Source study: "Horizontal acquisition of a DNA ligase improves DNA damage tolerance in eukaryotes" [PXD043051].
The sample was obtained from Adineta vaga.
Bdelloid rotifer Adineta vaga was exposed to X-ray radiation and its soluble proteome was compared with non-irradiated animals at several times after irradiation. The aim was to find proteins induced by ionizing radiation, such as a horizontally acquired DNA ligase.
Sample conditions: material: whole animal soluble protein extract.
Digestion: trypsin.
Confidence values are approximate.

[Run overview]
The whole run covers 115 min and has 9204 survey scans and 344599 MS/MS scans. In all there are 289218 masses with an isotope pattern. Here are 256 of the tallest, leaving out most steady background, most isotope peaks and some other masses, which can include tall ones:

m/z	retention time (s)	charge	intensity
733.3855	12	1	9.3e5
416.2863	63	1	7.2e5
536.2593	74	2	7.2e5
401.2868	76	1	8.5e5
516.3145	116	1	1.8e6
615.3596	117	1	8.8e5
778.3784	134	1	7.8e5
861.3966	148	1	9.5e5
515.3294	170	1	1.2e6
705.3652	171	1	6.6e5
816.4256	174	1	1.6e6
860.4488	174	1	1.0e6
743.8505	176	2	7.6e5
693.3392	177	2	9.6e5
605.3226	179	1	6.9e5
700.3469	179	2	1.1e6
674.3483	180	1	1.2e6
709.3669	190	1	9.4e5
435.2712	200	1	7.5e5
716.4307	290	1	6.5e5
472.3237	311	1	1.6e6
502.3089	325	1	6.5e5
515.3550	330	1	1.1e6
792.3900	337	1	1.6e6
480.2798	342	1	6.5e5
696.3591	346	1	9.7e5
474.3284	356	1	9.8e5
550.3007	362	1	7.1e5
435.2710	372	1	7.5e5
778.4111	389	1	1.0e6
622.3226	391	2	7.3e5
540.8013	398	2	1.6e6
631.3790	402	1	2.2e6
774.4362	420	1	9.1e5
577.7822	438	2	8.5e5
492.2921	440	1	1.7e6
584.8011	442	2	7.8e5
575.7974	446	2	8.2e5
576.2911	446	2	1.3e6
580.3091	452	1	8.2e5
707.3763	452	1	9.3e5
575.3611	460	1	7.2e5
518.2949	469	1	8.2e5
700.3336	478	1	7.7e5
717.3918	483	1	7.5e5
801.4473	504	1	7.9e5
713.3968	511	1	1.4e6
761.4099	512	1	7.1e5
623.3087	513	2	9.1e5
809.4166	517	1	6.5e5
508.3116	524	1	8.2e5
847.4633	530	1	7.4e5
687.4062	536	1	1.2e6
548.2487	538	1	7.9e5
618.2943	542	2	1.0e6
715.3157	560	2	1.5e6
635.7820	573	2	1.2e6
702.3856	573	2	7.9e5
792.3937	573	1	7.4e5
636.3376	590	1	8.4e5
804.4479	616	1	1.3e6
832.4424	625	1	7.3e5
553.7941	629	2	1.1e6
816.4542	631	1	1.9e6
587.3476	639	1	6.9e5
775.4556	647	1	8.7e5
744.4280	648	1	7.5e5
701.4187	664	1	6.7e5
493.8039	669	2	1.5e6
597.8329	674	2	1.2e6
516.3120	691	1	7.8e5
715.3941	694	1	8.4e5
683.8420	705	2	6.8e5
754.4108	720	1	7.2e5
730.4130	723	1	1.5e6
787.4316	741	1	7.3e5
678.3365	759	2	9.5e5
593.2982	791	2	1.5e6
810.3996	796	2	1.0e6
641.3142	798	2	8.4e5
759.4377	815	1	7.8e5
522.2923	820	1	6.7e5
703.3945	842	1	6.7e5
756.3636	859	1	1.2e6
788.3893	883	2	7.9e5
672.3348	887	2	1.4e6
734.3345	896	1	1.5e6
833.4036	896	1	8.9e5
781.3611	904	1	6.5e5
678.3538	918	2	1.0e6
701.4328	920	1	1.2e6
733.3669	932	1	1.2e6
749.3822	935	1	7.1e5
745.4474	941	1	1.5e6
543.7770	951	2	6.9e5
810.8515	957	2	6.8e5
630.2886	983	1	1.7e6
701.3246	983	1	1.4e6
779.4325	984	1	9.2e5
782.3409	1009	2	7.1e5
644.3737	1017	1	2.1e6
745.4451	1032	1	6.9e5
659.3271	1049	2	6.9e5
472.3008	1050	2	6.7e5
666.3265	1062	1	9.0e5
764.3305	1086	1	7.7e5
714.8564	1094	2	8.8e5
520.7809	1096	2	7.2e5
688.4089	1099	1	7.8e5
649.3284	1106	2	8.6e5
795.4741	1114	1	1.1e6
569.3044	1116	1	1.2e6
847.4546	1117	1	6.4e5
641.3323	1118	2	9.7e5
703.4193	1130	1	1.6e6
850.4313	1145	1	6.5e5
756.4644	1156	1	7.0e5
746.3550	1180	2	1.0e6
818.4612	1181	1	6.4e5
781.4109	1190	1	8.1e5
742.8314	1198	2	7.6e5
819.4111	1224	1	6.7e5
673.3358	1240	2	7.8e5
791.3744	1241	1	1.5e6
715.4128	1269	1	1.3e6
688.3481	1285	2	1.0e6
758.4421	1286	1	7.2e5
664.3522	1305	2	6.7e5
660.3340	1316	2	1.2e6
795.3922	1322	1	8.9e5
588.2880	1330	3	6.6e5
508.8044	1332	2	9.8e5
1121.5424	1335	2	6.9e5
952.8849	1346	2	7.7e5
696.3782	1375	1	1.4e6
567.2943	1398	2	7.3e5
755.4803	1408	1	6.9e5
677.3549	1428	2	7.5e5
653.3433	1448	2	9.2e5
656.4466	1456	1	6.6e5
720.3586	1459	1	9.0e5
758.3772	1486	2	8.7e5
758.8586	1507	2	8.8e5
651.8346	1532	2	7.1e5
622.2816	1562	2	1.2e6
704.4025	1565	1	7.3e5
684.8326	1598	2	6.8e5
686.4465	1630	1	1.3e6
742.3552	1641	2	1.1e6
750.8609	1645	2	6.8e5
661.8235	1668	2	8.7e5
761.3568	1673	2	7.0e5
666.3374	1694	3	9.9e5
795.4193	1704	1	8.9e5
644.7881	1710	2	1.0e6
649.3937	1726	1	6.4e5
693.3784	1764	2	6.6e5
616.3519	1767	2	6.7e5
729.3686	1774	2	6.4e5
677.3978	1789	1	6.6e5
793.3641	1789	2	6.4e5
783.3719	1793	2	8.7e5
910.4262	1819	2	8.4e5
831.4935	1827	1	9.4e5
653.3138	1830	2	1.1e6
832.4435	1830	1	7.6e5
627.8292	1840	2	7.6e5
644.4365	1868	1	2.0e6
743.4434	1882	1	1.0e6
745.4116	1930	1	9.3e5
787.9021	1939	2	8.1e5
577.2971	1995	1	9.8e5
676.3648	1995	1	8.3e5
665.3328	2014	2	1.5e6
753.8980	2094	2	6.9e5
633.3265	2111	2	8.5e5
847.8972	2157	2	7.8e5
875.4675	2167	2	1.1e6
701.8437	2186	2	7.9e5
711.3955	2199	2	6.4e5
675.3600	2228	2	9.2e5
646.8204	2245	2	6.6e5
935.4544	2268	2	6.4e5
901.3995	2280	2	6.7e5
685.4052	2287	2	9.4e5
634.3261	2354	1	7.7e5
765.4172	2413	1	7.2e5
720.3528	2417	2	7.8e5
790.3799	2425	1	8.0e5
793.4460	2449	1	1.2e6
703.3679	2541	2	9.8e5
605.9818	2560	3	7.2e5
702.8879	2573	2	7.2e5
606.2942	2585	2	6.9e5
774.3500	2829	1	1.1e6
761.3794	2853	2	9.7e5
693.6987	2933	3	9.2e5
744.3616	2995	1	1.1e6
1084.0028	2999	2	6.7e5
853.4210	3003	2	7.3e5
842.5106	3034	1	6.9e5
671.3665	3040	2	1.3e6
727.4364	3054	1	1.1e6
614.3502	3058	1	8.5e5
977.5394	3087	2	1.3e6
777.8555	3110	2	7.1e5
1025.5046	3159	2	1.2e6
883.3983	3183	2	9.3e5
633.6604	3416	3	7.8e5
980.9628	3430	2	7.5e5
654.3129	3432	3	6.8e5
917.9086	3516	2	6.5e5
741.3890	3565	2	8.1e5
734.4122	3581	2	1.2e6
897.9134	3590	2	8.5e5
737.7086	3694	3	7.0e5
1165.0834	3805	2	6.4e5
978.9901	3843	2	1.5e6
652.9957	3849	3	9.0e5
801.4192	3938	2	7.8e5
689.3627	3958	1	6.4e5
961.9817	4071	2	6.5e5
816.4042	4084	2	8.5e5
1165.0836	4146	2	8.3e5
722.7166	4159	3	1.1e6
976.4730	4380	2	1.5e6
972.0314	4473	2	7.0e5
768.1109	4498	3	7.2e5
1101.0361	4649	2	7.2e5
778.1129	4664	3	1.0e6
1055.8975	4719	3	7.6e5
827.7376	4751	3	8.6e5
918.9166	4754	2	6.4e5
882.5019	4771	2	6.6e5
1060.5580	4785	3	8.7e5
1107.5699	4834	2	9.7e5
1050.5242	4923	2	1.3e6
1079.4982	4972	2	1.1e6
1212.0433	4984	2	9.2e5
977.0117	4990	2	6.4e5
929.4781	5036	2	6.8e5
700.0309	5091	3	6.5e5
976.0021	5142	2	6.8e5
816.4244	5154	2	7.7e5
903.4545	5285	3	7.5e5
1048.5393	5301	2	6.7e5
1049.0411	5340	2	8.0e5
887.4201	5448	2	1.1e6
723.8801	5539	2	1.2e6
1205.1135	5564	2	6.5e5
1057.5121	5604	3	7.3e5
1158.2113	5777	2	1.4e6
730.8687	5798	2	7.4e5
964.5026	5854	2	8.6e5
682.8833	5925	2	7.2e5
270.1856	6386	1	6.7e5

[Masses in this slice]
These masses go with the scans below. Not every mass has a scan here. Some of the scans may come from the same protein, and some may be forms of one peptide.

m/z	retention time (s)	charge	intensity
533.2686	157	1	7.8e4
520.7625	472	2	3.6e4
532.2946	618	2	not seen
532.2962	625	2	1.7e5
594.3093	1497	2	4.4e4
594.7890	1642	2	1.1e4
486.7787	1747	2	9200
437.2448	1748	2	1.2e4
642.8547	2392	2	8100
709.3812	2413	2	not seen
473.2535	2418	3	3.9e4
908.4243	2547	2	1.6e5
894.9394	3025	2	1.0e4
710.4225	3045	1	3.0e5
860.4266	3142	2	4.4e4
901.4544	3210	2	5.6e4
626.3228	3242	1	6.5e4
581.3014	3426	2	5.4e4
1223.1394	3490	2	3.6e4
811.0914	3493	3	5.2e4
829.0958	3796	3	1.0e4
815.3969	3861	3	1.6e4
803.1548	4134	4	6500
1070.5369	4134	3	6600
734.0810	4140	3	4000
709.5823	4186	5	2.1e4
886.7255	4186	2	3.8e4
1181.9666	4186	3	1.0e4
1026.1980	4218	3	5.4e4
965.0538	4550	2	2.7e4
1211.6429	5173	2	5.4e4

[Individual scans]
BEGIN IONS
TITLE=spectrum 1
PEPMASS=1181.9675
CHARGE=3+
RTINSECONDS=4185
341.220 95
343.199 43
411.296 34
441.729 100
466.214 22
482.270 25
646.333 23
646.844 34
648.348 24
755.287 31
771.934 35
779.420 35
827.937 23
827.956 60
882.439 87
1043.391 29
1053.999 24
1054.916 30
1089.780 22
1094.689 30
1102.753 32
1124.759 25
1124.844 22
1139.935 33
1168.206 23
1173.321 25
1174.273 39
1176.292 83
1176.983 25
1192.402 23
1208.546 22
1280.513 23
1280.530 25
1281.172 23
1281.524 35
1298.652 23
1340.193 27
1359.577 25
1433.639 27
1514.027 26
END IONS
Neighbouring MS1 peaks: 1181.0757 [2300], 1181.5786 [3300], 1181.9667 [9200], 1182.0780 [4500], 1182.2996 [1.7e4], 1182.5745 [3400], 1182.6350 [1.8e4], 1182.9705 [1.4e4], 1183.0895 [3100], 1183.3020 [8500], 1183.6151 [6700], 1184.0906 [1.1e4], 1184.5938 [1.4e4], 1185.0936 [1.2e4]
What each peak is: nothing assigned
Matches: unidentified

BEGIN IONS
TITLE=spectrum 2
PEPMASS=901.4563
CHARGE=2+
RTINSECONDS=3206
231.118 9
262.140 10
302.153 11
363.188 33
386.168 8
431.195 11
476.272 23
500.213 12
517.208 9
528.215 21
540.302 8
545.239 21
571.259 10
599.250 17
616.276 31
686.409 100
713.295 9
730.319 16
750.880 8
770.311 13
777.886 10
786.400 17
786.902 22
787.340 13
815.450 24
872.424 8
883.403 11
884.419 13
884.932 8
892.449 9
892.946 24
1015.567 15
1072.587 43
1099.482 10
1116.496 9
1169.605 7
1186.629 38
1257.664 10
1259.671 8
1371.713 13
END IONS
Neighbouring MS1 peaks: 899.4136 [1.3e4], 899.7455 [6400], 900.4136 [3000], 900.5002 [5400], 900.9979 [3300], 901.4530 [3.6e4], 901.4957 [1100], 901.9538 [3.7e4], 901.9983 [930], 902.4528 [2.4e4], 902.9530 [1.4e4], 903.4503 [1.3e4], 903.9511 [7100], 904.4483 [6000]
What each peak is: nothing assigned
Matches: unidentified

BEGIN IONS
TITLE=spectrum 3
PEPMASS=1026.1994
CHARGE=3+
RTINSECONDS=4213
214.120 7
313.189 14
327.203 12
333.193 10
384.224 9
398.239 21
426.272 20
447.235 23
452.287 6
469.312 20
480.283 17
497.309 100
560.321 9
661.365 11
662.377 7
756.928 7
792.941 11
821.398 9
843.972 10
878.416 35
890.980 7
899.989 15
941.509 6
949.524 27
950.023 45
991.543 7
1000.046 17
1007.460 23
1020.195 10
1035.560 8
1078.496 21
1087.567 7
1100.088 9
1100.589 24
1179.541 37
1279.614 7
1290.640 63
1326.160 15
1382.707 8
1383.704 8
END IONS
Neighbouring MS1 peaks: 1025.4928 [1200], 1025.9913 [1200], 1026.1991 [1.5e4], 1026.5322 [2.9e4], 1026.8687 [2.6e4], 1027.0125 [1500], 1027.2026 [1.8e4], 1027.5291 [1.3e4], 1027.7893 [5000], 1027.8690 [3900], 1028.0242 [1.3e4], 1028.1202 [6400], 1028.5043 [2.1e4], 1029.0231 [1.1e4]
What each peak is:
mz,ion
214.120,b(2)
313.189,b(3)
327.203,internal NVL
333.193,y(2)
398.239,internal NVLA
426.272,b(4)
447.235,y(3)
469.312,a(5)
480.283,b(5)-NH3
497.309,b(5)
560.321,y(4)
661.365,y(5)
756.928,b(15)²⁺
821.398,y(6)
878.416,y(7)
890.980,b(18)-H2O²⁺
899.989,b(18)²⁺
949.524,b(19)²⁺
950.023,b(19)²⁺ 13C
991.543,b(20)-NH3²⁺
1000.046,b(20)²⁺
1007.460,y(8)
1020.195,prec-H2O³⁺
1035.560,b(21)²⁺
1078.496,y(9)
1100.088,b(22)²⁺
1179.541,y(10)
1290.640,y(24)²⁺
1326.160,y(25)²⁺
1382.707,y(26)²⁺
Matches: {"VNVLAPPAKPEGPLEATNVTAEGC[Carbamidomethyl]TLNWK": "very high"}
Source protein: non-specific serine/threonine protein kinase (EDS130_LOCUS7710, A0A813X2V2, Adineta ricciae)

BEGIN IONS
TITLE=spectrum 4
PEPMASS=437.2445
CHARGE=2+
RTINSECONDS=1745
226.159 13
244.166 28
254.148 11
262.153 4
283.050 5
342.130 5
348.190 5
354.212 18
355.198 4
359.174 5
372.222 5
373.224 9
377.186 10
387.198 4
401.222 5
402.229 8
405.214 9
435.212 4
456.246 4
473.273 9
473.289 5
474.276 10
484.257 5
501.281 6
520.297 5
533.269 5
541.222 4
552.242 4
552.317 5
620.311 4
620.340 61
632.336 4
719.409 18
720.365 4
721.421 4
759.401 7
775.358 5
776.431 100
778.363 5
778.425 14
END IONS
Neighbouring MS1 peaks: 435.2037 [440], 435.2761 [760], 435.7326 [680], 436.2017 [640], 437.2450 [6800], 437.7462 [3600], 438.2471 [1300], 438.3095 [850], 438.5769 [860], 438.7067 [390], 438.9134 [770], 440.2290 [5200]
What each peak is:
mz,ion
244.166,y(2)
254.148,b(3)
348.190,internal VFT
354.212,y(3)-H2O
355.198,y(3)-NH3
372.222,y(3)
373.224,a(4)
401.222,b(4)
405.214,internal GVFT
456.246,y(4)-NH3
473.273,y(4)
484.257,b(5)-H2O
620.340,y(5)
719.409,y(6)
759.401,y(7)-NH3
776.431,y(7)
Matches: {"PGVFTQPK": "very high"}
Source protein: non-specific serine/threonine protein kinase (EDS130_LOCUS7710, A0A813X2V2, Adineta ricciae)

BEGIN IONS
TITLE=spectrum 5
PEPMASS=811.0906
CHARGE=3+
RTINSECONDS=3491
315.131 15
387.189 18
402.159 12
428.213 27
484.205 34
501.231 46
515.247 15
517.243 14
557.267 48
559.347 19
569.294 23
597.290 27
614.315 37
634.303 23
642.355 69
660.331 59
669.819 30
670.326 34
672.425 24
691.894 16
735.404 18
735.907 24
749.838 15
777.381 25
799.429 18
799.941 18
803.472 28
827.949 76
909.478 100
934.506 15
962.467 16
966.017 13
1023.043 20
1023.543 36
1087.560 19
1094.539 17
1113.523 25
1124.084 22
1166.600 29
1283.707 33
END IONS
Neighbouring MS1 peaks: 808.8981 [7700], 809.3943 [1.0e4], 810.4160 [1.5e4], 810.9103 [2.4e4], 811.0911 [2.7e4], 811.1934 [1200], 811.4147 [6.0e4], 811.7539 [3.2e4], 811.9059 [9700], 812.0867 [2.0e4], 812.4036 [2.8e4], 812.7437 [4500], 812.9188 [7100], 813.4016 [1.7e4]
What each peak is: nothing assigned
Matches: not identified

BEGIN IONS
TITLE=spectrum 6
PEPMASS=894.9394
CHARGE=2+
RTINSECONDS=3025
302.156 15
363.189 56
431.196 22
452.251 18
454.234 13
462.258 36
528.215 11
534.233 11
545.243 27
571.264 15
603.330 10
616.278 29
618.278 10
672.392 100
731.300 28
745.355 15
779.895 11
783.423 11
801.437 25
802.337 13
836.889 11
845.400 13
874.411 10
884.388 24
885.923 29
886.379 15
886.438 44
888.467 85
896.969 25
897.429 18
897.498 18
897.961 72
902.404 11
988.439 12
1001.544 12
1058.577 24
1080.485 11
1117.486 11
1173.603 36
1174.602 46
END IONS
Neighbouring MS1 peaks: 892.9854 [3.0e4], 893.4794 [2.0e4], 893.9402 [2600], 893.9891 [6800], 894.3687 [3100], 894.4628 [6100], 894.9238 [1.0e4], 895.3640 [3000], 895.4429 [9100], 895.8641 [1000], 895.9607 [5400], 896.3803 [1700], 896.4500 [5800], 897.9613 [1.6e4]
What each peak is:
mz,ion
302.156,b(3)
363.189,y(3)
431.196,b(4)
462.258,y(4)
528.215,b(5)-NH3
545.243,b(5)
616.278,b(6)
672.392,y(6)
731.300,b(7)
779.895,y(15)²⁺
783.423,y(7)-H2O
801.437,y(7)
836.889,y(16)-NH3²⁺
845.400,y(16)²⁺
884.388,b(9)-NH3
885.923,prec-H2O²⁺
886.438,prec-NH3²⁺
888.467,y(8)
988.439,b(10)
1001.544,y(9)
1058.577,y(10)
1117.486,b(11)
1173.603,y(11)
1174.602,y(11) 13C
Matches: {"VMAENAN[Deamidated]GLSEPLVTDK": "very high"}
Source protein: non-specific serine/threonine protein kinase (EDS130_LOCUS7710, A0A813X2V2, Adineta ricciae)

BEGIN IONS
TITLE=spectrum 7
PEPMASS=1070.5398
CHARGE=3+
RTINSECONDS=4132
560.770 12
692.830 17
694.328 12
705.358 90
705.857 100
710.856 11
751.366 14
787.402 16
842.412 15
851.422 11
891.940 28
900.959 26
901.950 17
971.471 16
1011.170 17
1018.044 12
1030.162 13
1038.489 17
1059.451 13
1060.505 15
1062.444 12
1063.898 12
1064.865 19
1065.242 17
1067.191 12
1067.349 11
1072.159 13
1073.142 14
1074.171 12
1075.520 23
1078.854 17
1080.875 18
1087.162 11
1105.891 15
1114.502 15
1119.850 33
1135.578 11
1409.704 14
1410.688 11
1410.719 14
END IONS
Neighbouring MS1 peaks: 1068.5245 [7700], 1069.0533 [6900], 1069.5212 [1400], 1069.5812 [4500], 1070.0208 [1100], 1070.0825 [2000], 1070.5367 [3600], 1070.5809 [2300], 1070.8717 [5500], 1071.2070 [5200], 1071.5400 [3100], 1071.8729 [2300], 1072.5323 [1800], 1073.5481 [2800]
What each peak is:
mz,ion
705.358,y(12)²⁺
705.857,y(12)²⁺ 13C
710.856,b(13)-NH3²⁺
842.412,b(15)-H2O²⁺
851.422,b(15)²⁺
891.940,b(16)-H2O²⁺
900.959,b(16)²⁺
1064.865,prec-NH3³⁺
1409.704,y(12)
1410.719,y(12) 13C
Matches: {"WIPVNREPASGTEYTVPGLVDGKEYEFR": "low"}
Source protein: non-specific serine/threonine protein kinase (EDS130_LOCUS7710, A0A813X2V2, Adineta ricciae), if the peptide is right

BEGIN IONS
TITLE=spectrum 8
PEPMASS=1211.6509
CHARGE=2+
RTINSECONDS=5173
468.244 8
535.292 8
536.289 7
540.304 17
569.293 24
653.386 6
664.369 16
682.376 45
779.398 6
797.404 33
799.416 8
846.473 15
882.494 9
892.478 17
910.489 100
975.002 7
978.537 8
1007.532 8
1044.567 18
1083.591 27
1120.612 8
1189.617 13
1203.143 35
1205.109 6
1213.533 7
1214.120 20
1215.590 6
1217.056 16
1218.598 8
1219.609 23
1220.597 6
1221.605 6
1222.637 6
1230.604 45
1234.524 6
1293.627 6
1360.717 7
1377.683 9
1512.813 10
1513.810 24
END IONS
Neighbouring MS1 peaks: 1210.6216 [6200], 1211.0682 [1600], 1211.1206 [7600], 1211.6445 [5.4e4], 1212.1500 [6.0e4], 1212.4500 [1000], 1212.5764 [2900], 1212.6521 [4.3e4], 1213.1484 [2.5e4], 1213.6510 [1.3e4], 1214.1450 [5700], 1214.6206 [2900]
What each peak is:
mz,ion
468.244,b(5)
535.292,y(4)
540.304,internal PLTID
569.293,b(6)
653.386,internal PLTIDL
664.369,b(7)-H2O
682.376,b(7)
779.398,b(8)-H2O
797.404,b(8)
882.494,a(9)
892.478,b(9)-H2O
910.489,b(9)
1007.532,b(10)
1120.612,b(11)
Matches: {"AGEPLTIDLPIN[Deamidated]GSPTPVITWTK selected as M+1": "moderate", "AGEPLTIDLPINGSPTPVITWTK selected as M+2": "very low"}
A deamidated peptide is hard to tell from a heavier isotope of the unmodified one.
Source protein: non-specific serine/threonine protein kinase (EDS130_LOCUS7710, A0A813X2V2, Adineta ricciae)

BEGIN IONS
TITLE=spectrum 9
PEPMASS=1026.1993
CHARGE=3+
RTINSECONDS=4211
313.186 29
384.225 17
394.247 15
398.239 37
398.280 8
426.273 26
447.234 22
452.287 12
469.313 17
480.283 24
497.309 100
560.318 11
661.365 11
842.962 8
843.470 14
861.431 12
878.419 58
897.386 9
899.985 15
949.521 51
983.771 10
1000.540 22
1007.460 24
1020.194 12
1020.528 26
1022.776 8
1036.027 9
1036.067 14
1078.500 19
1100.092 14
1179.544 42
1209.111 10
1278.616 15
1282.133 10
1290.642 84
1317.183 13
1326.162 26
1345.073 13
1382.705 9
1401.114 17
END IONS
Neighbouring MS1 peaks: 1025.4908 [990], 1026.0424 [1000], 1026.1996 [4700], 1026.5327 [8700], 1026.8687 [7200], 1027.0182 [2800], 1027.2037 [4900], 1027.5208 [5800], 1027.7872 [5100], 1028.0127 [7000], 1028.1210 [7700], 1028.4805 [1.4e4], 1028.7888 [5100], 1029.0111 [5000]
The same precursor as scan 3 and at about the same time. Shared peaks include that scan's y(5), y(7), y(8), y(9), y(10), y(24)²⁺, y(25)²⁺ and y(26)²⁺.
What each peak is:
mz,ion
313.186,b(3)
394.247,internal PPAK
398.239,internal NVLA
426.273,b(4)
447.234,y(3)
469.313,a(5)
480.283,b(5)-NH3
497.309,b(5)
560.318,y(4)
661.365,y(5)
842.962,b(17)²⁺
843.470,b(17)²⁺ 13C
878.419,y(7)
899.985,b(18)²⁺
949.521,b(19)²⁺
1007.460,y(8)
1020.194,prec-H2O³⁺
1020.528,prec-NH3³⁺
1078.500,y(9)
1100.092,b(22)²⁺
1179.544,y(10)
1278.616,y(11)
1282.133,y(24)-NH3²⁺
1290.642,y(24)²⁺
1326.162,y(25)²⁺
1382.705,y(26)²⁺
Matches: {"VNVLAPPAKPEGPLEATNVTAEGC[Carbamidomethyl]TLNWK": "high"}
Source protein: non-specific serine/threonine protein kinase (EDS130_LOCUS7710, A0A813X2V2, Adineta ricciae)

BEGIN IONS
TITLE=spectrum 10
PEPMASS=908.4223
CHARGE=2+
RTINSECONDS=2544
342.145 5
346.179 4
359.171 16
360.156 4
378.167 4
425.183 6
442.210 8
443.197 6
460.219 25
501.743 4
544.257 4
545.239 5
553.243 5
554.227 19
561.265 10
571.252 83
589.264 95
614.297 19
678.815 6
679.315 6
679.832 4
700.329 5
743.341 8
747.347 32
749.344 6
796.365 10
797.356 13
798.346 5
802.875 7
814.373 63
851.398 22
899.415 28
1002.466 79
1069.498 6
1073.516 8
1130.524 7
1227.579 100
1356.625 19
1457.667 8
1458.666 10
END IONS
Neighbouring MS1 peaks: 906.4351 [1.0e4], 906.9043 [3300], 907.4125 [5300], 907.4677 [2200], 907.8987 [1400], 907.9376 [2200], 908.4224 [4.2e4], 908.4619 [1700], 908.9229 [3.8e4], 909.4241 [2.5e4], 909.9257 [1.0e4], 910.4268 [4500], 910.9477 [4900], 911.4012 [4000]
What each peak is:
mz,ion
342.145,b(3)-NH3
346.179,internal PFT
359.171,b(3)
360.156,internal FTE-H2O
378.167,internal FTE
442.210,b(4)-H2O
443.197,b(4)-NH3
460.219,b(4)
501.743,y(9)²⁺
561.265,a(5)
571.252,b(5)-H2O
589.264,b(5)
614.297,y(12)²⁺
678.815,y(13)²⁺
679.315,y(13)²⁺ 13C
743.341,b(7)
747.347,y(6)
796.365,b(8)-H2O
797.356,b(8)-NH3
802.875,y(15)²⁺
814.373,b(8)
851.398,y(16)²⁺
899.415,prec-H2O²⁺
1002.466,y(9)
1069.498,b(11)
1073.516,y(10)
1130.524,y(11)
1227.579,y(12)
1356.625,y(13)
1457.667,y(14)
1458.666,y(14) 13C
Matches: {"NPFTEPGAPGTPEC[Carbamidomethyl]VSR": "very high"}
Source protein: non-specific serine/threonine protein kinase (EDS130_LOCUS7710, A0A813X2V2, Adineta ricciae)

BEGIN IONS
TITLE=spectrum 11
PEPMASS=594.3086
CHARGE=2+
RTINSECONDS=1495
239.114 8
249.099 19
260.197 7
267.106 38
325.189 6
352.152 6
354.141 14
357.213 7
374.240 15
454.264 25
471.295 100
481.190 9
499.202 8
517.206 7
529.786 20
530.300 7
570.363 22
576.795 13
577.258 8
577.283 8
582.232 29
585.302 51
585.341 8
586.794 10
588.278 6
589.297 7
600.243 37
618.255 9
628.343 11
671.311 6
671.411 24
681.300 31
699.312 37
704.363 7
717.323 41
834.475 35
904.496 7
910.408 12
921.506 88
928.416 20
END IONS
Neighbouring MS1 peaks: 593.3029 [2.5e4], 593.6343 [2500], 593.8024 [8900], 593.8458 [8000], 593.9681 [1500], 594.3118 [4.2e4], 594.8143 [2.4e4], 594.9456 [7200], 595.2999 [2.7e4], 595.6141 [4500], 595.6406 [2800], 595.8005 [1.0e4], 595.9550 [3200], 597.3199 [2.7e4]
What each peak is:
mz,ion
239.114,a(2)
249.099,b(2)-H2O
260.197,y(2)
267.106,b(2)
325.189,internal PNL
352.152,internal SYT
354.141,b(3)
357.213,y(3)-NH3
374.240,y(3)
454.264,y(4)-NH3
471.295,y(4)
517.206,b(4)
529.786,y(9)²⁺
570.363,y(5)
585.302,prec-H2O²⁺
600.243,b(5)-H2O
618.255,b(5)
671.411,y(6)
699.312,b(6)-H2O
717.323,b(6)
834.475,y(7)
910.408,b(8)-H2O
921.506,y(8)
928.416,b(8)
Matches: {"EHSYTVPNLK": "very high"}
Source protein: non-specific serine/threonine protein kinase (EDS130_LOCUS7710, A0A813X2V2, Adineta ricciae)

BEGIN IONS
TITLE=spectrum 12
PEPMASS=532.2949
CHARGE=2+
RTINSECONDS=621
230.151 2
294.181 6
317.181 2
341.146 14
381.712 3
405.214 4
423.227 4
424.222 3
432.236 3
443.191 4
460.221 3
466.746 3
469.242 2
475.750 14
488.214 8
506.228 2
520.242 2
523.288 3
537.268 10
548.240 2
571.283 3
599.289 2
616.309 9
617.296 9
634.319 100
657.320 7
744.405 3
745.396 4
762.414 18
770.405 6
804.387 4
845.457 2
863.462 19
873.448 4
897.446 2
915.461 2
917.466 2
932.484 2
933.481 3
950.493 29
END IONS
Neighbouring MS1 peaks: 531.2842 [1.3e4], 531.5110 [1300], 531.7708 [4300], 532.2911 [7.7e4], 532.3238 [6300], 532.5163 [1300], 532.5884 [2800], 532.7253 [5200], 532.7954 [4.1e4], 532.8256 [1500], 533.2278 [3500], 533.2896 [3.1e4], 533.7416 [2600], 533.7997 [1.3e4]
What each peak is:
mz,ion
230.151,internal TK
294.181,y(2)
317.181,internal STK
341.146,internal PNE
381.712,y(6)²⁺
405.214,y(3)-H2O
423.227,y(3)
432.236,y(7)²⁺
466.746,y(8)-H2O²⁺
469.242,internal KPNE
475.750,y(8)²⁺
488.214,internal PNEF
520.242,y(4)-NH3
523.288,prec-H2O²⁺
537.268,y(4)
616.309,y(5)-H2O
617.296,y(5)-NH3
634.319,y(5)
744.405,y(6)-H2O
762.414,y(6)
770.405,b(7)
845.457,y(7)-H2O
863.462,y(7)
917.466,b(8)
932.484,y(8)-H2O
950.493,y(8)
Matches: {"ISTKPNEFK": "very high"}
Source protein: non-specific serine/threonine protein kinase (EDS130_LOCUS7710, A0A813X2V2, Adineta ricciae)

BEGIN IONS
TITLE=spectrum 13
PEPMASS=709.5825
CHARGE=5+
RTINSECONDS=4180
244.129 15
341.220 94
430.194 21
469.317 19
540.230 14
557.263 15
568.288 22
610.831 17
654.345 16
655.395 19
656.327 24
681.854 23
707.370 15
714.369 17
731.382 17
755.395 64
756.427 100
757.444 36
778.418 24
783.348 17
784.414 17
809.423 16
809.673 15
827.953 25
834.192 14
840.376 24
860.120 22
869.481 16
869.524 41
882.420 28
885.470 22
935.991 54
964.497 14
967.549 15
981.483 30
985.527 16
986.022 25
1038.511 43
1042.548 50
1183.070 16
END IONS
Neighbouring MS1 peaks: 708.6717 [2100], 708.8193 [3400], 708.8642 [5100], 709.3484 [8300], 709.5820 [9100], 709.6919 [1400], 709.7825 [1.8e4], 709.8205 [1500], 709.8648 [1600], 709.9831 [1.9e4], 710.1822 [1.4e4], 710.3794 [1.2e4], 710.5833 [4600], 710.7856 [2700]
What each peak is: nothing assigned
Matches: no confident match

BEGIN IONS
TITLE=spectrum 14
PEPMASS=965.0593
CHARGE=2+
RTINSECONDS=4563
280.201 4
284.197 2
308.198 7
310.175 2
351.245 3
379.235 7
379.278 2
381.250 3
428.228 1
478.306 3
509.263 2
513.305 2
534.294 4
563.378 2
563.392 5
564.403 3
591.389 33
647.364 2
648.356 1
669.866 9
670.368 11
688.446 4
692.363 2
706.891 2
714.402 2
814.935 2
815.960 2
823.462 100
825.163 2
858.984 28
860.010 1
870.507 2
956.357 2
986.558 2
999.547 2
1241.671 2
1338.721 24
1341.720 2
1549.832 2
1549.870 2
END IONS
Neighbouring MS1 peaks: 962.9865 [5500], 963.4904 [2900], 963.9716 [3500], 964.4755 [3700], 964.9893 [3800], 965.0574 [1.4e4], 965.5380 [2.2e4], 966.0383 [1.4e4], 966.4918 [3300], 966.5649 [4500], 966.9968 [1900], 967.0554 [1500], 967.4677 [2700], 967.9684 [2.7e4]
What each peak is:
mz,ion
284.197,b(3)
308.198,internal PPL
379.235,internal IAPP
381.250,b(4)
478.306,b(5)
534.294,y(5)
563.392,a(6)
591.389,b(6)
647.364,y(6)
669.866,y(13)²⁺
670.368,y(13)²⁺ 13C
688.446,b(7)
814.935,y(16)-NH3²⁺
823.462,y(16)²⁺
858.984,y(17)²⁺
986.558,y(9)
1241.671,y(12)
1338.721,y(13)
Matches: {"VIAPPLPPTGPLEISNVSK": "high"}
Source protein: non-specific serine/threonine protein kinase (EDS130_LOCUS7710, A0A813X2V2, Adineta ricciae)

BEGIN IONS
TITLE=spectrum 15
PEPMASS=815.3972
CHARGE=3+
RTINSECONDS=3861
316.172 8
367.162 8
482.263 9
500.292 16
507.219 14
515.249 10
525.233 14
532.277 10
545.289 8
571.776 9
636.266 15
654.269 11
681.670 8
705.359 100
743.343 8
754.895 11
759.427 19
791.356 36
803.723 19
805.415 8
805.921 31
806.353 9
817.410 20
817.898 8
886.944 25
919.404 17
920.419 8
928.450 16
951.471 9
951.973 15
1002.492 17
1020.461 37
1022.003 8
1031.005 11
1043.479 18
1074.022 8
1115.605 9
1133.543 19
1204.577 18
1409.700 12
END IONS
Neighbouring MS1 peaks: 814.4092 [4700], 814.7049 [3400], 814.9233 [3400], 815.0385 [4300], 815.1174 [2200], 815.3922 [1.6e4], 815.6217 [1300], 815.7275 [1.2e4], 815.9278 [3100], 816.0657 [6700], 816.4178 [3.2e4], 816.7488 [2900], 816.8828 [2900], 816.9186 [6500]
What each peak is:
mz,ion
367.162,b(4)-H2O
482.263,internal PGLVD
525.233,b(6)-H2O
571.776,y(9)²⁺
654.269,b(7)-H2O
705.359,y(12)²⁺
743.343,y(5)
754.895,y(13)²⁺
805.415,y(14)²⁺
886.944,y(15)²⁺
928.450,y(7)
951.471,y(16)²⁺
951.973,y(16)²⁺ 13C
1022.003,y(18)-NH3²⁺
1043.479,y(8)
1074.022,y(19)²⁺
1409.700,y(12)
Matches: {"EPASGTEYTVPGLVDGKEYEFR": "high"}
Source protein: non-specific serine/threonine protein kinase (EDS130_LOCUS7710, A0A813X2V2, Adineta ricciae)

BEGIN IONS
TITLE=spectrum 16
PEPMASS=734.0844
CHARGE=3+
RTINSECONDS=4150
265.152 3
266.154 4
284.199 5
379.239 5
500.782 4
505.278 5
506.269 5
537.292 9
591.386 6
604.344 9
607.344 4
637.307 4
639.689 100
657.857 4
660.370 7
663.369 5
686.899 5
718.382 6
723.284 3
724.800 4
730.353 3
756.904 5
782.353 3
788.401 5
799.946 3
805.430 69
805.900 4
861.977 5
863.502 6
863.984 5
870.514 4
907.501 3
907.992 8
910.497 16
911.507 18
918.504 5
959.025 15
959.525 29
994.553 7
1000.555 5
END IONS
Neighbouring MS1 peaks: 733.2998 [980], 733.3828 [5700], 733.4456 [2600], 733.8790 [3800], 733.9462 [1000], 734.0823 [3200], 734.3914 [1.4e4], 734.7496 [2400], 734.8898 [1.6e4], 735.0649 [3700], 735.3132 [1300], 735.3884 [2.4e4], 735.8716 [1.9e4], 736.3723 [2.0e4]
Compared with scan 14, the neutral mass is about 271.13 Da heavier. Recurring here: that scan's b(3) and b(6). Moved by the same mass, divided by the ion's charge: scan 14's y(5) to 805.430 (y(7) here), y(6) to 918.504 (y(8) here), y(16)²⁺ to 959.025 (y(18)²⁺ here), y(17)²⁺ to 994.553 (y(19)²⁺ here).
What each peak is:
mz,ion
284.199,b(3)
505.278,y(4)
591.386,b(6)
604.344,y(5)
639.689,y(18)³⁺
657.857,y(12)²⁺
663.369,y(19)³⁺
718.382,y(6)
756.904,y(14)²⁺
788.401,y(7)-NH3
805.430,y(7)
861.977,y(16)²⁺
910.497,y(17)²⁺
918.504,y(8)
959.025,y(18)²⁺
959.525,y(18)²⁺ 13C
994.553,y(19)²⁺
Matches: {"VIAPPLPPTGPLEISNVSKDR": "very high"}
Source protein: non-specific serine/threonine protein kinase (EDS130_LOCUS7710, A0A813X2V2, Adineta ricciae)

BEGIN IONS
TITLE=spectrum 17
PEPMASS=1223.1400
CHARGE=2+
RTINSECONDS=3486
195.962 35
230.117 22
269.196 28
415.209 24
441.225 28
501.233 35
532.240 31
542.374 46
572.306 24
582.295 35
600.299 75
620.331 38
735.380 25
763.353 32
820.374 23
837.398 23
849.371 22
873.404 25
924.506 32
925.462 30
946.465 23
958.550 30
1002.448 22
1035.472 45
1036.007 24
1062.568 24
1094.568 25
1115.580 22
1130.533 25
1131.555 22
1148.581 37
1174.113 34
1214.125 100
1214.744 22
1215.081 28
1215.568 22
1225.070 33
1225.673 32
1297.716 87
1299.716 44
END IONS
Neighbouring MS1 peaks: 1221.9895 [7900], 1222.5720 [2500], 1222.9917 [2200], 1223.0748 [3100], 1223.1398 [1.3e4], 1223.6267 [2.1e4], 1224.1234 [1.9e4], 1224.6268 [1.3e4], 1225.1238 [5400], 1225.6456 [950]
What each peak is: nothing assigned
Matches: none found

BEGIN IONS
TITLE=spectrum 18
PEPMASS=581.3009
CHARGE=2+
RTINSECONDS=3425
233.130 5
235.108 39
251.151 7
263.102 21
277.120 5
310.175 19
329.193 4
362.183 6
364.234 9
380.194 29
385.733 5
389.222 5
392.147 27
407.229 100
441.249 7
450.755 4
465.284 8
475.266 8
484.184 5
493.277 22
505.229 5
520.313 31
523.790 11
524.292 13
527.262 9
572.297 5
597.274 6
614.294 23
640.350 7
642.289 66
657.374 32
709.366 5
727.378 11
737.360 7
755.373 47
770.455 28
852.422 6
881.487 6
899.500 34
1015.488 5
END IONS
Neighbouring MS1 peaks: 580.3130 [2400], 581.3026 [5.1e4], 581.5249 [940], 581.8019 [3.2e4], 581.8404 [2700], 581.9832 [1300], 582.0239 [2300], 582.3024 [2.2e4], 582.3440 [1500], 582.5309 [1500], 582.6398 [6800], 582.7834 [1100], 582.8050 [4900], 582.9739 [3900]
What each peak is:
mz,ion
235.108,a(2)
251.151,internal LH
263.102,b(2)
277.120,internal FE
310.175,y(2)
329.193,y(5)²⁺
362.183,internal ELH-H2O
364.234,internal LHI
380.194,internal ELH
385.733,y(6)²⁺
389.222,y(3)-H2O
392.147,b(3)
407.229,y(3)
441.249,y(7)-H2O²⁺
493.277,internal ELHI
505.229,b(4)
520.313,y(4)
523.790,y(8)²⁺
524.292,y(8)²⁺ 13C
527.262,internal FELH
572.297,prec-H2O²⁺
614.294,a(5)
640.350,y(5)-NH3
642.289,b(5)
657.374,y(5)
727.378,a(6)
737.360,b(6)-H2O
755.373,b(6)
770.455,y(6)
852.422,b(7)
881.487,y(7)-H2O
899.500,y(7)
1015.488,b(8)
Matches: {"DFELHIPYK": "very high"}
Source protein: non-specific serine/threonine protein kinase (EDS130_LOCUS7710, A0A813X2V2, Adineta ricciae)

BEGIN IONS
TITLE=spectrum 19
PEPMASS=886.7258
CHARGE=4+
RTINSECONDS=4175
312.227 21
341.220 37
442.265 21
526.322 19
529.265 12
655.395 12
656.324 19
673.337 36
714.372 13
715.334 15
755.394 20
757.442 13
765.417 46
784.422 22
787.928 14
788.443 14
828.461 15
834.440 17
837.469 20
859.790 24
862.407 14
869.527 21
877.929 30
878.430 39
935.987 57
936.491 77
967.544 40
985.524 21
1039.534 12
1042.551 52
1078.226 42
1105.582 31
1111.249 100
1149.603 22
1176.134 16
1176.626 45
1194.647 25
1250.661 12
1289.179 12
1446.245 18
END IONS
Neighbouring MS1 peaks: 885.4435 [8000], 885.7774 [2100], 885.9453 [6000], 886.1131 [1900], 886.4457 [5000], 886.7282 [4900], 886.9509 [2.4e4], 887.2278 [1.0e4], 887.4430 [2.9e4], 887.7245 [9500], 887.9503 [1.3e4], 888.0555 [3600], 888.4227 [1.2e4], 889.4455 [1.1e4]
What each peak is: nothing assigned
Matches: none found

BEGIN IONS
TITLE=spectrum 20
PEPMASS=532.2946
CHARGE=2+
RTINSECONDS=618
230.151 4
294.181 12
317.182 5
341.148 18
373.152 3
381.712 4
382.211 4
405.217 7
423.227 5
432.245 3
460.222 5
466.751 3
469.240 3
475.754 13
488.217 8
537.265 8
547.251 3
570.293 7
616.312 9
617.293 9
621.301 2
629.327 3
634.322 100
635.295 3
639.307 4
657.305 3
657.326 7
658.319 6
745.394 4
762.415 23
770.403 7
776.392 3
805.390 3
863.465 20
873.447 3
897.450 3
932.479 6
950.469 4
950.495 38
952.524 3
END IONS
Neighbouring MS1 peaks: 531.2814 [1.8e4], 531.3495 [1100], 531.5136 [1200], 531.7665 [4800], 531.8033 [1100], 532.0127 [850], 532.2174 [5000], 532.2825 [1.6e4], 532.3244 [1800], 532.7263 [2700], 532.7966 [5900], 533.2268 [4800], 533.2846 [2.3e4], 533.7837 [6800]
Same precursor as scan 12 and at about the same time. Shared peaks include that scan's y(3), y(4), y(5), y(6), y(6)²⁺, y(7), y(8) and y(8)²⁺.
What each peak is:
mz,ion
230.151,internal TK
294.181,y(2)
317.182,internal STK
341.148,internal PNE
381.712,y(6)²⁺
405.217,y(3)-H2O
423.227,y(3)
466.751,y(8)-H2O²⁺
469.240,internal KPNE
475.754,y(8)²⁺
488.217,internal PNEF
537.265,y(4)
616.312,y(5)-H2O
617.293,y(5)-NH3
634.322,y(5)
745.394,y(6)-NH3
762.415,y(6)
770.403,b(7)
863.465,y(7)
932.479,y(8)-H2O
950.495,y(8)
Matches: {"ISTKPNEFK": "very high"}
Source protein: non-specific serine/threonine protein kinase (EDS130_LOCUS7710, A0A813X2V2, Adineta ricciae)

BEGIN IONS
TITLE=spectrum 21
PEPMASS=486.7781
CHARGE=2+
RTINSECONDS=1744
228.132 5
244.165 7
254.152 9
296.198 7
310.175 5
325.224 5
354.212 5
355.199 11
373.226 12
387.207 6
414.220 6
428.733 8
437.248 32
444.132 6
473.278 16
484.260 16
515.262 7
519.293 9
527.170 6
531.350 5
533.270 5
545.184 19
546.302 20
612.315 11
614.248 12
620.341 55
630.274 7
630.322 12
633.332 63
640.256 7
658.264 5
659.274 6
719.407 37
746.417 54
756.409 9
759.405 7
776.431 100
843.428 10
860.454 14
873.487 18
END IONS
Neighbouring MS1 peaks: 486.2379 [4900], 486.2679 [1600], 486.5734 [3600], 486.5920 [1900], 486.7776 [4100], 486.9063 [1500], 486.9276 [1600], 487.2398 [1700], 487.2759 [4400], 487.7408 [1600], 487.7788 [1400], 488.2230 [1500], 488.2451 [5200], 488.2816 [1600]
Against scan 4, this peptide measures about 99.07 Da heavier. The two peak together, so the shorter may have broken off the longer in the ion source. Recurring here: scan 4's y(2), y(4), y(5), y(6) and y(7).
What each peak is:
mz,ion
228.132,y(4)-H2O²⁺
244.165,y(2)
254.152,b(3)
354.212,y(3)-H2O
355.199,y(3)-NH3
428.733,y(8)-NH3²⁺
437.248,y(8)²⁺
473.278,y(4)
620.341,y(5)
630.322,internal PGVFTQ
719.407,y(6)
759.405,y(7)-NH3
776.431,y(7)
873.487,y(8)
Matches: {"VPGVFTQPK": "very high"}
Source protein: non-specific serine/threonine protein kinase (EDS130_LOCUS7710, A0A813X2V2, Adineta ricciae)

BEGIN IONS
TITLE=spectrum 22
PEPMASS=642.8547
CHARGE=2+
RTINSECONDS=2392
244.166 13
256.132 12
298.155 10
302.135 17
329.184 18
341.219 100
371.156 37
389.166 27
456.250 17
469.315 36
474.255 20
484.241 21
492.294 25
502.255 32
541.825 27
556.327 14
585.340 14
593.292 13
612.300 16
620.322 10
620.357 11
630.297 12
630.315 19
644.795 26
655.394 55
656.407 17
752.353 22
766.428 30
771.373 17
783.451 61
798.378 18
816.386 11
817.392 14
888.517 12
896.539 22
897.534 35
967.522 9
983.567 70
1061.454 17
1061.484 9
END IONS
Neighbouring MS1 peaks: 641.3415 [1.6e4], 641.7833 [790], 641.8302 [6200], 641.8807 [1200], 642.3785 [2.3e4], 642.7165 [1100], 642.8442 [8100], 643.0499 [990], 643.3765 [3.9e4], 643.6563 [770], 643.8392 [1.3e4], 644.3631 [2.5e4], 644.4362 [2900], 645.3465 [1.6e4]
What each peak is:
mz,ion
244.166,y(2)
302.135,b(3)
329.184,internal SLQ
341.219,y(3)
371.156,b(4)-H2O
389.166,b(4)
469.315,y(4)
474.255,a(5)
484.241,b(5)-H2O
492.294,y(8)²⁺
502.255,b(5)
541.825,y(9)²⁺
556.327,internal LQWK
585.340,y(10)²⁺
612.300,b(6)-H2O
630.315,b(6)
655.394,y(5)
766.428,y(6)-NH3
783.451,y(6)
798.378,b(7)-H2O
816.386,b(7)
896.539,y(7)
983.567,y(8)
Matches: {"DSVSLQWKPPK": "very high"}
Source protein: non-specific serine/threonine protein kinase (EDS130_LOCUS7710, A0A813X2V2, Adineta ricciae)

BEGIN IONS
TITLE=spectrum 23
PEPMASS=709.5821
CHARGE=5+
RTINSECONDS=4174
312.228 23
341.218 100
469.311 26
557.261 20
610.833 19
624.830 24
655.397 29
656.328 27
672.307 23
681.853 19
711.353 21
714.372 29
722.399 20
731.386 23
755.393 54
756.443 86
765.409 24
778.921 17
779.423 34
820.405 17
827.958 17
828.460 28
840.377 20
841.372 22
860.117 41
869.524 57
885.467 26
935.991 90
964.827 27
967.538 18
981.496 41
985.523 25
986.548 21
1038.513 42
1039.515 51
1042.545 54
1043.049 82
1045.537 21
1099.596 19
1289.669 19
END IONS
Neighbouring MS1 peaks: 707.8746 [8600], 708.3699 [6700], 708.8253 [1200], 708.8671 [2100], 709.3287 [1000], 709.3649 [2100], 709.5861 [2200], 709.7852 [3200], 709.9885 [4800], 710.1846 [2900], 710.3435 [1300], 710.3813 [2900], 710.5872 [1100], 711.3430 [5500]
What each peak is: nothing assigned
Matches: unidentified

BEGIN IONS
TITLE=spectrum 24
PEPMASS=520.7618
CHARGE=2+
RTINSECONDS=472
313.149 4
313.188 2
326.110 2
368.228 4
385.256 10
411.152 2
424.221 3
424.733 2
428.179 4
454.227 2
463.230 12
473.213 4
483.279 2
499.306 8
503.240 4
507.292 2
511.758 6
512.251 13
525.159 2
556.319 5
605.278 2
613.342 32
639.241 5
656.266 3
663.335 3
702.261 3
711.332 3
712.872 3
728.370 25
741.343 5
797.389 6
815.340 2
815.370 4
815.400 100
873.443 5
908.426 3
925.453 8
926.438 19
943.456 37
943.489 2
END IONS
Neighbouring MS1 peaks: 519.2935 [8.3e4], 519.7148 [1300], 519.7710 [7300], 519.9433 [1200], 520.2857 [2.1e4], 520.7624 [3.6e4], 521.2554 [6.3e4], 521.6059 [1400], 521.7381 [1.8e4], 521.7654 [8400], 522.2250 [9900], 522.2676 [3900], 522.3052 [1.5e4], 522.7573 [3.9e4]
What each peak is:
mz,ion
313.149,b(3)
368.228,y(3)-NH3
385.256,y(3)
411.152,b(4)-NH3
428.179,b(4)
463.230,y(9)-H2O²⁺
499.306,y(4)
511.758,prec-H2O²⁺
512.251,prec-NH3²⁺
556.319,y(5)
613.342,y(6)
639.241,b(7)-NH3
656.266,b(7)
711.332,y(7)-NH3
728.370,y(7)
797.389,y(8)-H2O
815.400,y(8)
925.453,y(9)-H2O
926.438,y(9)-NH3
943.456,y(9)
Matches: {"PQSDGGNPIR": "very high"}
Source protein: non-specific serine/threonine protein kinase (EDS130_LOCUS7710, A0A813X2V2, Adineta ricciae)

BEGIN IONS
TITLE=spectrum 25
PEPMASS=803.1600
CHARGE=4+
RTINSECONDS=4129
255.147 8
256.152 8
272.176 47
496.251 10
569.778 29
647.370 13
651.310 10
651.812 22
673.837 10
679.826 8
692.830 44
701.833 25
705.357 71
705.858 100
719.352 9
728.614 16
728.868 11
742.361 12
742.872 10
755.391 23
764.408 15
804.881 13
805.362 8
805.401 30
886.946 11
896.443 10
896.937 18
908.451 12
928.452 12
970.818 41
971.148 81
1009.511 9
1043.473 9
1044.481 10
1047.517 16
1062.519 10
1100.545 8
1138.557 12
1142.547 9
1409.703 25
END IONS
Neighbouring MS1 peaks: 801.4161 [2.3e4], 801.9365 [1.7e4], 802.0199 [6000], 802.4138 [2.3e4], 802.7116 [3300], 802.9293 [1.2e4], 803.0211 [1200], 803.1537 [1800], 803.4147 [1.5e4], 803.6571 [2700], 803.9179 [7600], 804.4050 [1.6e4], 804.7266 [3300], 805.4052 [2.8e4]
Compared with scan 15, the neutral mass is about 765.44 Da heavier. Shared peaks include that scan's y(7), y(8), y(12), y(12)²⁺ and y(15)²⁺.
What each peak is:
mz,ion
272.176,a(2)
705.357,y(12)²⁺
705.858,y(12)²⁺ 13C
719.352,b(13)²⁺
886.946,y(15)²⁺
928.452,y(7)
970.818,y(26)³⁺
971.148,y(26)³⁺ 13C
1043.473,y(8)
1044.481,y(8) 13C
1142.547,y(9)
1409.703,y(12)
Matches: {"WIPVNREPASGTEYTVPGLVDGKEYEFR": "high"}
Source protein: non-specific serine/threonine protein kinase (EDS130_LOCUS7710, A0A813X2V2, Adineta ricciae)

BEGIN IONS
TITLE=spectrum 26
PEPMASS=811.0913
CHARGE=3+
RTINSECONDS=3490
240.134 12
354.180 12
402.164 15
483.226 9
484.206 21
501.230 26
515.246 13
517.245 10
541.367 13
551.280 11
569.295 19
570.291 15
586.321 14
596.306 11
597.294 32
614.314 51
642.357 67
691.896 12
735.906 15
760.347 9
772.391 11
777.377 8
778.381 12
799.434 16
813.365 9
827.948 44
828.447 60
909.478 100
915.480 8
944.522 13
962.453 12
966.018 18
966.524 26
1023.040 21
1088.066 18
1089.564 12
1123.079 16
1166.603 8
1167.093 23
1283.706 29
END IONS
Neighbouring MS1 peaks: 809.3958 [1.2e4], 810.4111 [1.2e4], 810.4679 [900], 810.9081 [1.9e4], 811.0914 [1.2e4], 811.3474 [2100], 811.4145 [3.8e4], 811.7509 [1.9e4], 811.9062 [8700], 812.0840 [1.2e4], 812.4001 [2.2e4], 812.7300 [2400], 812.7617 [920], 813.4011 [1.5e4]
What each peak is: nothing assigned
Matches: no reliable match

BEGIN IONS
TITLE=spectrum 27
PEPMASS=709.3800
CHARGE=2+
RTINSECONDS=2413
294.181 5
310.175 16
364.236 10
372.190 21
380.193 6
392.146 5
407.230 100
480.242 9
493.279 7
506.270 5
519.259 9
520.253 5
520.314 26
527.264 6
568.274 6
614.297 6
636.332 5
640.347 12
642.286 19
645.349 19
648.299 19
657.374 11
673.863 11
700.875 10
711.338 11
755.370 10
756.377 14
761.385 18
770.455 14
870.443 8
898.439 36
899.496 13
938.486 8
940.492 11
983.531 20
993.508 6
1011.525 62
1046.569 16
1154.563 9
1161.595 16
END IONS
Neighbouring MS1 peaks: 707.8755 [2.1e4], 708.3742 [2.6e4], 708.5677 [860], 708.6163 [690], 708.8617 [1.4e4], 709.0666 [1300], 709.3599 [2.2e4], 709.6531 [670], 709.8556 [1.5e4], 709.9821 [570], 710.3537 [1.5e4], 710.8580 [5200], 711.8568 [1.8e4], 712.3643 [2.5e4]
Compared with scan 18, this peptide measures about 256.16 Da heavier. The peaks in common include scan 18's y(2), y(3), y(4), y(5), y(6) and y(7). Moved by the same mass: that scan's b(2) to 519.259 (b(5) here), b(3) to 648.299 (b(6) here), b(4) to 761.385 (b(7) here), b(5) to 898.439 (b(8) here), b(6) to 1011.525 (b(9) here).
What each peak is:
mz,ion
310.175,y(2)
364.236,internal LHI
372.190,b(4)
380.193,internal ELH
392.146,internal DFE
407.230,y(3)
493.279,internal ELHI
506.270,b(9)²⁺
519.259,b(5)
520.314,y(4)
527.264,internal FELH
636.332,b(11)²⁺
640.347,y(5)-NH3
645.349,y(10)²⁺
648.299,b(6)
657.374,y(5)
673.863,y(11)²⁺
700.875,prec-NH3²⁺
761.385,b(7)
770.455,y(6)
870.443,a(8)
898.439,b(8)
899.496,y(7)
983.531,a(9)
993.508,b(9)-H2O
1011.525,b(9)
1046.569,y(8)
1161.595,y(9)
Matches: {"AGKDFELHIPYK": "very high"}
Source protein: non-specific serine/threonine protein kinase (EDS130_LOCUS7710, A0A813X2V2, Adineta ricciae)

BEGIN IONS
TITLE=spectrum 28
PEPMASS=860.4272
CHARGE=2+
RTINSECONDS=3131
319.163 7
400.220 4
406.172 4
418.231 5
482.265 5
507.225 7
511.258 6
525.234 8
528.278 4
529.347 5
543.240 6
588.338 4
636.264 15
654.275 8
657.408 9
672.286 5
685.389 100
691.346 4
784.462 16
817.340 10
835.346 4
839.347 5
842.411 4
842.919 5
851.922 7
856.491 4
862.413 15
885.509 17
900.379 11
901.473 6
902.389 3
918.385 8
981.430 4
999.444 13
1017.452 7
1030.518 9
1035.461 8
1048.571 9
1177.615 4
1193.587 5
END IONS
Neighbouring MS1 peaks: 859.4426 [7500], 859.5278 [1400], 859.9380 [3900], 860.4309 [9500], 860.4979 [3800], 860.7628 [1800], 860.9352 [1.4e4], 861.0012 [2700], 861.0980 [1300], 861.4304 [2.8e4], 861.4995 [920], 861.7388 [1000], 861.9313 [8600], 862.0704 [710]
What each peak is:
mz,ion
319.163,y(3)
400.220,y(4)-H2O
418.231,y(4)
482.265,internal PGLVD
525.234,b(6)-H2O
543.240,b(6)
588.338,y(6)
654.275,b(7)-H2O
672.286,b(7)
685.389,y(7)
784.462,y(8)
817.340,b(8)-H2O
835.346,b(8)
851.922,prec-NH3²⁺
885.509,y(9)
918.385,b(9)-H2O
1017.452,b(10)-H2O
1035.461,b(10)
1048.571,y(10)
1177.615,y(11)
Matches: {"EPASGTEYTVPGLVDGK": "very high"}
Source protein: non-specific serine/threonine protein kinase (EDS130_LOCUS7710, A0A813X2V2, Adineta ricciae)

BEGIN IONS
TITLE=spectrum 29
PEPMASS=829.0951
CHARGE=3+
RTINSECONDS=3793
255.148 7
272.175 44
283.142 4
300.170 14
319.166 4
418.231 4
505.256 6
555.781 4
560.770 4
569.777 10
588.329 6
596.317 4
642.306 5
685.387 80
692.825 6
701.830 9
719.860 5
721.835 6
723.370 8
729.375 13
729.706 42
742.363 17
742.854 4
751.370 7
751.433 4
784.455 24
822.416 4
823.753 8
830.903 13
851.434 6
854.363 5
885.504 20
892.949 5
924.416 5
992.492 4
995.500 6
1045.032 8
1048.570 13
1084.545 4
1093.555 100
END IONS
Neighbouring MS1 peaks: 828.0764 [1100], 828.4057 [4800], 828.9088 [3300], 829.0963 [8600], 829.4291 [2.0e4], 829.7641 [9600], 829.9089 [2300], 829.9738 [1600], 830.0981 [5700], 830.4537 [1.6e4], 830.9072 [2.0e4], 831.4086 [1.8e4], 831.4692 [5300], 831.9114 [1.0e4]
Compared with scan 28, the neutral mass is about 765.42 Da heavier. Shared peaks include scan 28's y(3), y(4), y(6), y(7), y(8), y(9) and y(10).
What each peak is:
mz,ion
272.175,a(2)
300.170,b(2)
319.166,y(3)
418.231,y(4)
588.329,y(6)
596.317,internal PVNRE
685.387,y(7)
729.375,y(21)³⁺
784.455,y(8)
885.504,y(9)
995.500,y(19)²⁺
1045.032,y(20)²⁺
1048.570,y(10)
1084.545,y(21)-H2O²⁺
1093.555,y(21)²⁺
Matches: {"WIPVNREPASGTEYTVPGLVDGK": "high"}
Source protein: non-specific serine/threonine protein kinase (EDS130_LOCUS7710, A0A813X2V2, Adineta ricciae)

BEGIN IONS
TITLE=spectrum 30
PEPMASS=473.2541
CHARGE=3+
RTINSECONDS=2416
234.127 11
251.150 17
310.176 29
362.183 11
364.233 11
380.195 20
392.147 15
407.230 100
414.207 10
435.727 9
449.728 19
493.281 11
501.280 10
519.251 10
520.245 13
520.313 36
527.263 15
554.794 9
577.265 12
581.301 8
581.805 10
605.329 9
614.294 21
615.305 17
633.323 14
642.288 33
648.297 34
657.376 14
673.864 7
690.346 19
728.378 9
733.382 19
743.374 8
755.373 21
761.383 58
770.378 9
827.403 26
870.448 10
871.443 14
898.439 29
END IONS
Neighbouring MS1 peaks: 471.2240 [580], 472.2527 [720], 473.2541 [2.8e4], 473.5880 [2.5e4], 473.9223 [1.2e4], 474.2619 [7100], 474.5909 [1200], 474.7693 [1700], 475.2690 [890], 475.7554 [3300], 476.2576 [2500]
Same neutral mass as scan 27, in a different charge state and at about the same time. Recurring here: that scan's b(6), b(7), b(8), y(2), y(3), y(4), y(5) and y(11)²⁺.
What each peak is:
mz,ion
251.150,internal LH
310.176,y(2)
362.183,internal ELH-H2O
364.233,internal LHI
380.195,internal ELH
392.147,internal DFE
407.230,y(3)
449.728,b(8)²⁺
493.281,internal ELHI
519.251,b(5)
520.245,internal KDFE
520.313,y(4)
527.263,internal FELH
554.794,b(10)²⁺
581.301,y(9)²⁺
581.805,y(9)²⁺ 13C
648.297,b(6)
657.376,y(5)
673.864,y(11)²⁺
743.374,b(7)-H2O
761.383,b(7)
870.448,a(8)
898.439,b(8)
Matches: {"AGKDFELHIPYK": "very high"}
Source protein: non-specific serine/threonine protein kinase (EDS130_LOCUS7710, A0A813X2V2, Adineta ricciae)

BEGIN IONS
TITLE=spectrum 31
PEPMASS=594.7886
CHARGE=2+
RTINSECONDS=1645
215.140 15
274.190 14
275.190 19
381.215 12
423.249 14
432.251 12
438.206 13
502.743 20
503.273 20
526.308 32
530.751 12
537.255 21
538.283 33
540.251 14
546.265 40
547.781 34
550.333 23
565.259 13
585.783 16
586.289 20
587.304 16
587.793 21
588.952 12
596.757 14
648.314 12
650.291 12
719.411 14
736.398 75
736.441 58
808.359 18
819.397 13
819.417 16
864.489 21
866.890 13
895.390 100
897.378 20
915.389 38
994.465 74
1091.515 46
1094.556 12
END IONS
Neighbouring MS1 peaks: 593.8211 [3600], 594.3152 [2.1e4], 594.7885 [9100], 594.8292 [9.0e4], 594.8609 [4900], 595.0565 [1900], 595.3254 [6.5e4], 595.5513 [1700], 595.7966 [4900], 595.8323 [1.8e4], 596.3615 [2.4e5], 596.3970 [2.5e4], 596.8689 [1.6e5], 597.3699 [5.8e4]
What each peak is:
mz,ion
274.190,y(2)
381.215,b(4)
537.255,y(10)-H2O²⁺
546.265,y(10)²⁺
585.783,prec-H2O²⁺
586.289,prec-H2O²⁺ 13C
650.291,y(5)
808.359,y(7)
895.390,y(8)
897.378,b(9)-H2O
915.389,b(9)
994.465,y(9)
1091.515,y(10)
Matches: {"PPVSGTTC[Carbamidomethyl]DVR": "very high"}
Source protein: non-specific serine/threonine protein kinase (EDS130_LOCUS7710, A0A813X2V2, Adineta ricciae)

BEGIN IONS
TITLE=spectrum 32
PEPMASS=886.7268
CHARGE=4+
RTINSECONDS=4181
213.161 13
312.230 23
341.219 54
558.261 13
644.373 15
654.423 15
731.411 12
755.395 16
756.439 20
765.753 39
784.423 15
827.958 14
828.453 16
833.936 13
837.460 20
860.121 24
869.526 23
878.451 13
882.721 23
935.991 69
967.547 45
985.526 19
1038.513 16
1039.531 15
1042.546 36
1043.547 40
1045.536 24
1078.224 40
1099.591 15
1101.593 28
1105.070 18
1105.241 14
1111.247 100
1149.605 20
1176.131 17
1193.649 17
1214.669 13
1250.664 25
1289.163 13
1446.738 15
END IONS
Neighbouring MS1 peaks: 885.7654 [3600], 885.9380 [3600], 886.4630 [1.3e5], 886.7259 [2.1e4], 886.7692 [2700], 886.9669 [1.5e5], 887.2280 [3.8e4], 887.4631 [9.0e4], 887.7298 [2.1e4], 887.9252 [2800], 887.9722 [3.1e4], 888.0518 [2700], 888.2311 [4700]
What each peak is: nothing assigned
Matches: not identified

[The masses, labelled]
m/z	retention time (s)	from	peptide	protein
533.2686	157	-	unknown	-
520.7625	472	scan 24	PQSDGGNPIR	non-specific serine/threonine protein kinase (A0A813X2V2)
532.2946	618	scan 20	ISTKPNEFK	non-specific serine/threonine protein kinase (A0A813X2V2)
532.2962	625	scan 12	ISTKPNEFK	non-specific serine/threonine protein kinase (A0A813X2V2)
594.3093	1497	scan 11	EHSYTVPNLK	non-specific serine/threonine protein kinase (A0A813X2V2)
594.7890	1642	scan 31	PPVSGTTC[Carbamidomethyl]DVR	non-specific serine/threonine protein kinase (A0A813X2V2)
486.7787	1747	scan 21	VPGVFTQPK	non-specific serine/threonine protein kinase (A0A813X2V2)
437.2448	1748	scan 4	PGVFTQPK	non-specific serine/threonine protein kinase (A0A813X2V2)
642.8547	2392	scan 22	DSVSLQWKPPK	non-specific serine/threonine protein kinase (A0A813X2V2)
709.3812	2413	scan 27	AGKDFELHIPYK	non-specific serine/threonine protein kinase (A0A813X2V2)
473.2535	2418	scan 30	AGKDFELHIPYK	non-specific serine/threonine protein kinase (A0A813X2V2)
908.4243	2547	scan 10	NPFTEPGAPGTPEC[Carbamidomethyl]VSR	non-specific serine/threonine protein kinase (A0A813X2V2)
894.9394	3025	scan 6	VMAENAN[Deamidated]GLSEPLVTDK	non-specific serine/threonine protein kinase (A0A813X2V2)
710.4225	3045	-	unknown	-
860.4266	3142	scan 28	EPASGTEYTVPGLVDGK	non-specific serine/threonine protein kinase (A0A813X2V2)
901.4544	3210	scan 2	unknown	-
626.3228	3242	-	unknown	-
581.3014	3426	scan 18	DFELHIPYK	non-specific serine/threonine protein kinase (A0A813X2V2)
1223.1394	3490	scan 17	unknown	-
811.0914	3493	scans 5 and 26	unknown	-
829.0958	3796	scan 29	WIPVNREPASGTEYTVPGLVDGK	non-specific serine/threonine protein kinase (A0A813X2V2)
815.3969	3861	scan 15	EPASGTEYTVPGLVDGKEYEFR	non-specific serine/threonine protein kinase (A0A813X2V2)
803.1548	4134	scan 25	WIPVNREPASGTEYTVPGLVDGKEYEFR	non-specific serine/threonine protein kinase (A0A813X2V2)
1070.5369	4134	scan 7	WIPVNREPASGTEYTVPGLVDGKEYEFR (uncertain)	non-specific serine/threonine protein kinase (A0A813X2V2), if the peptide is right
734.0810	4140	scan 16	VIAPPLPPTGPLEISNVSKDR	non-specific serine/threonine protein kinase (A0A813X2V2)
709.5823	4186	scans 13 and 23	unknown	-
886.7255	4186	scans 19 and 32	unknown	-
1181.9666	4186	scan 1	unknown	-
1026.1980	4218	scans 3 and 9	VNVLAPPAKPEGPLEATNVTAEGC[Carbamidomethyl]TLNWK	non-specific serine/threonine protein kinase (A0A813X2V2)
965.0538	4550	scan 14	VIAPPLPPTGPLEISNVSK	non-specific serine/threonine protein kinase (A0A813X2V2)
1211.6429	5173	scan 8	AGEPLTIDLPIN[Deamidated]GSPTPVITWTK selected as M+1 (uncertain)	non-specific serine/threonine protein kinase (A0A813X2V2)

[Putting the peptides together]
- Scans 3, 4, 6, 8, 9, 10, 11, 12, 14, 15, 16, 18, 20, 21, 22, 24, 25, 27, 28, 29, 30 and 31: 19 peptides of non-specific serine/threonine protein kinase (EDS130_LOCUS7710, A0A813X2V2, Adineta ricciae). These scans cover residues 1832-1848, 1854-1870, 1983-2005, 2078-2088, 2113-2121, 2321-2330, 2381-2392, 2455-2483, 2513-2523, 2585-2594, 2608-2635, 3113-3121 and 3250-3270 of its 6378 residues. Scan 7 may belong here too.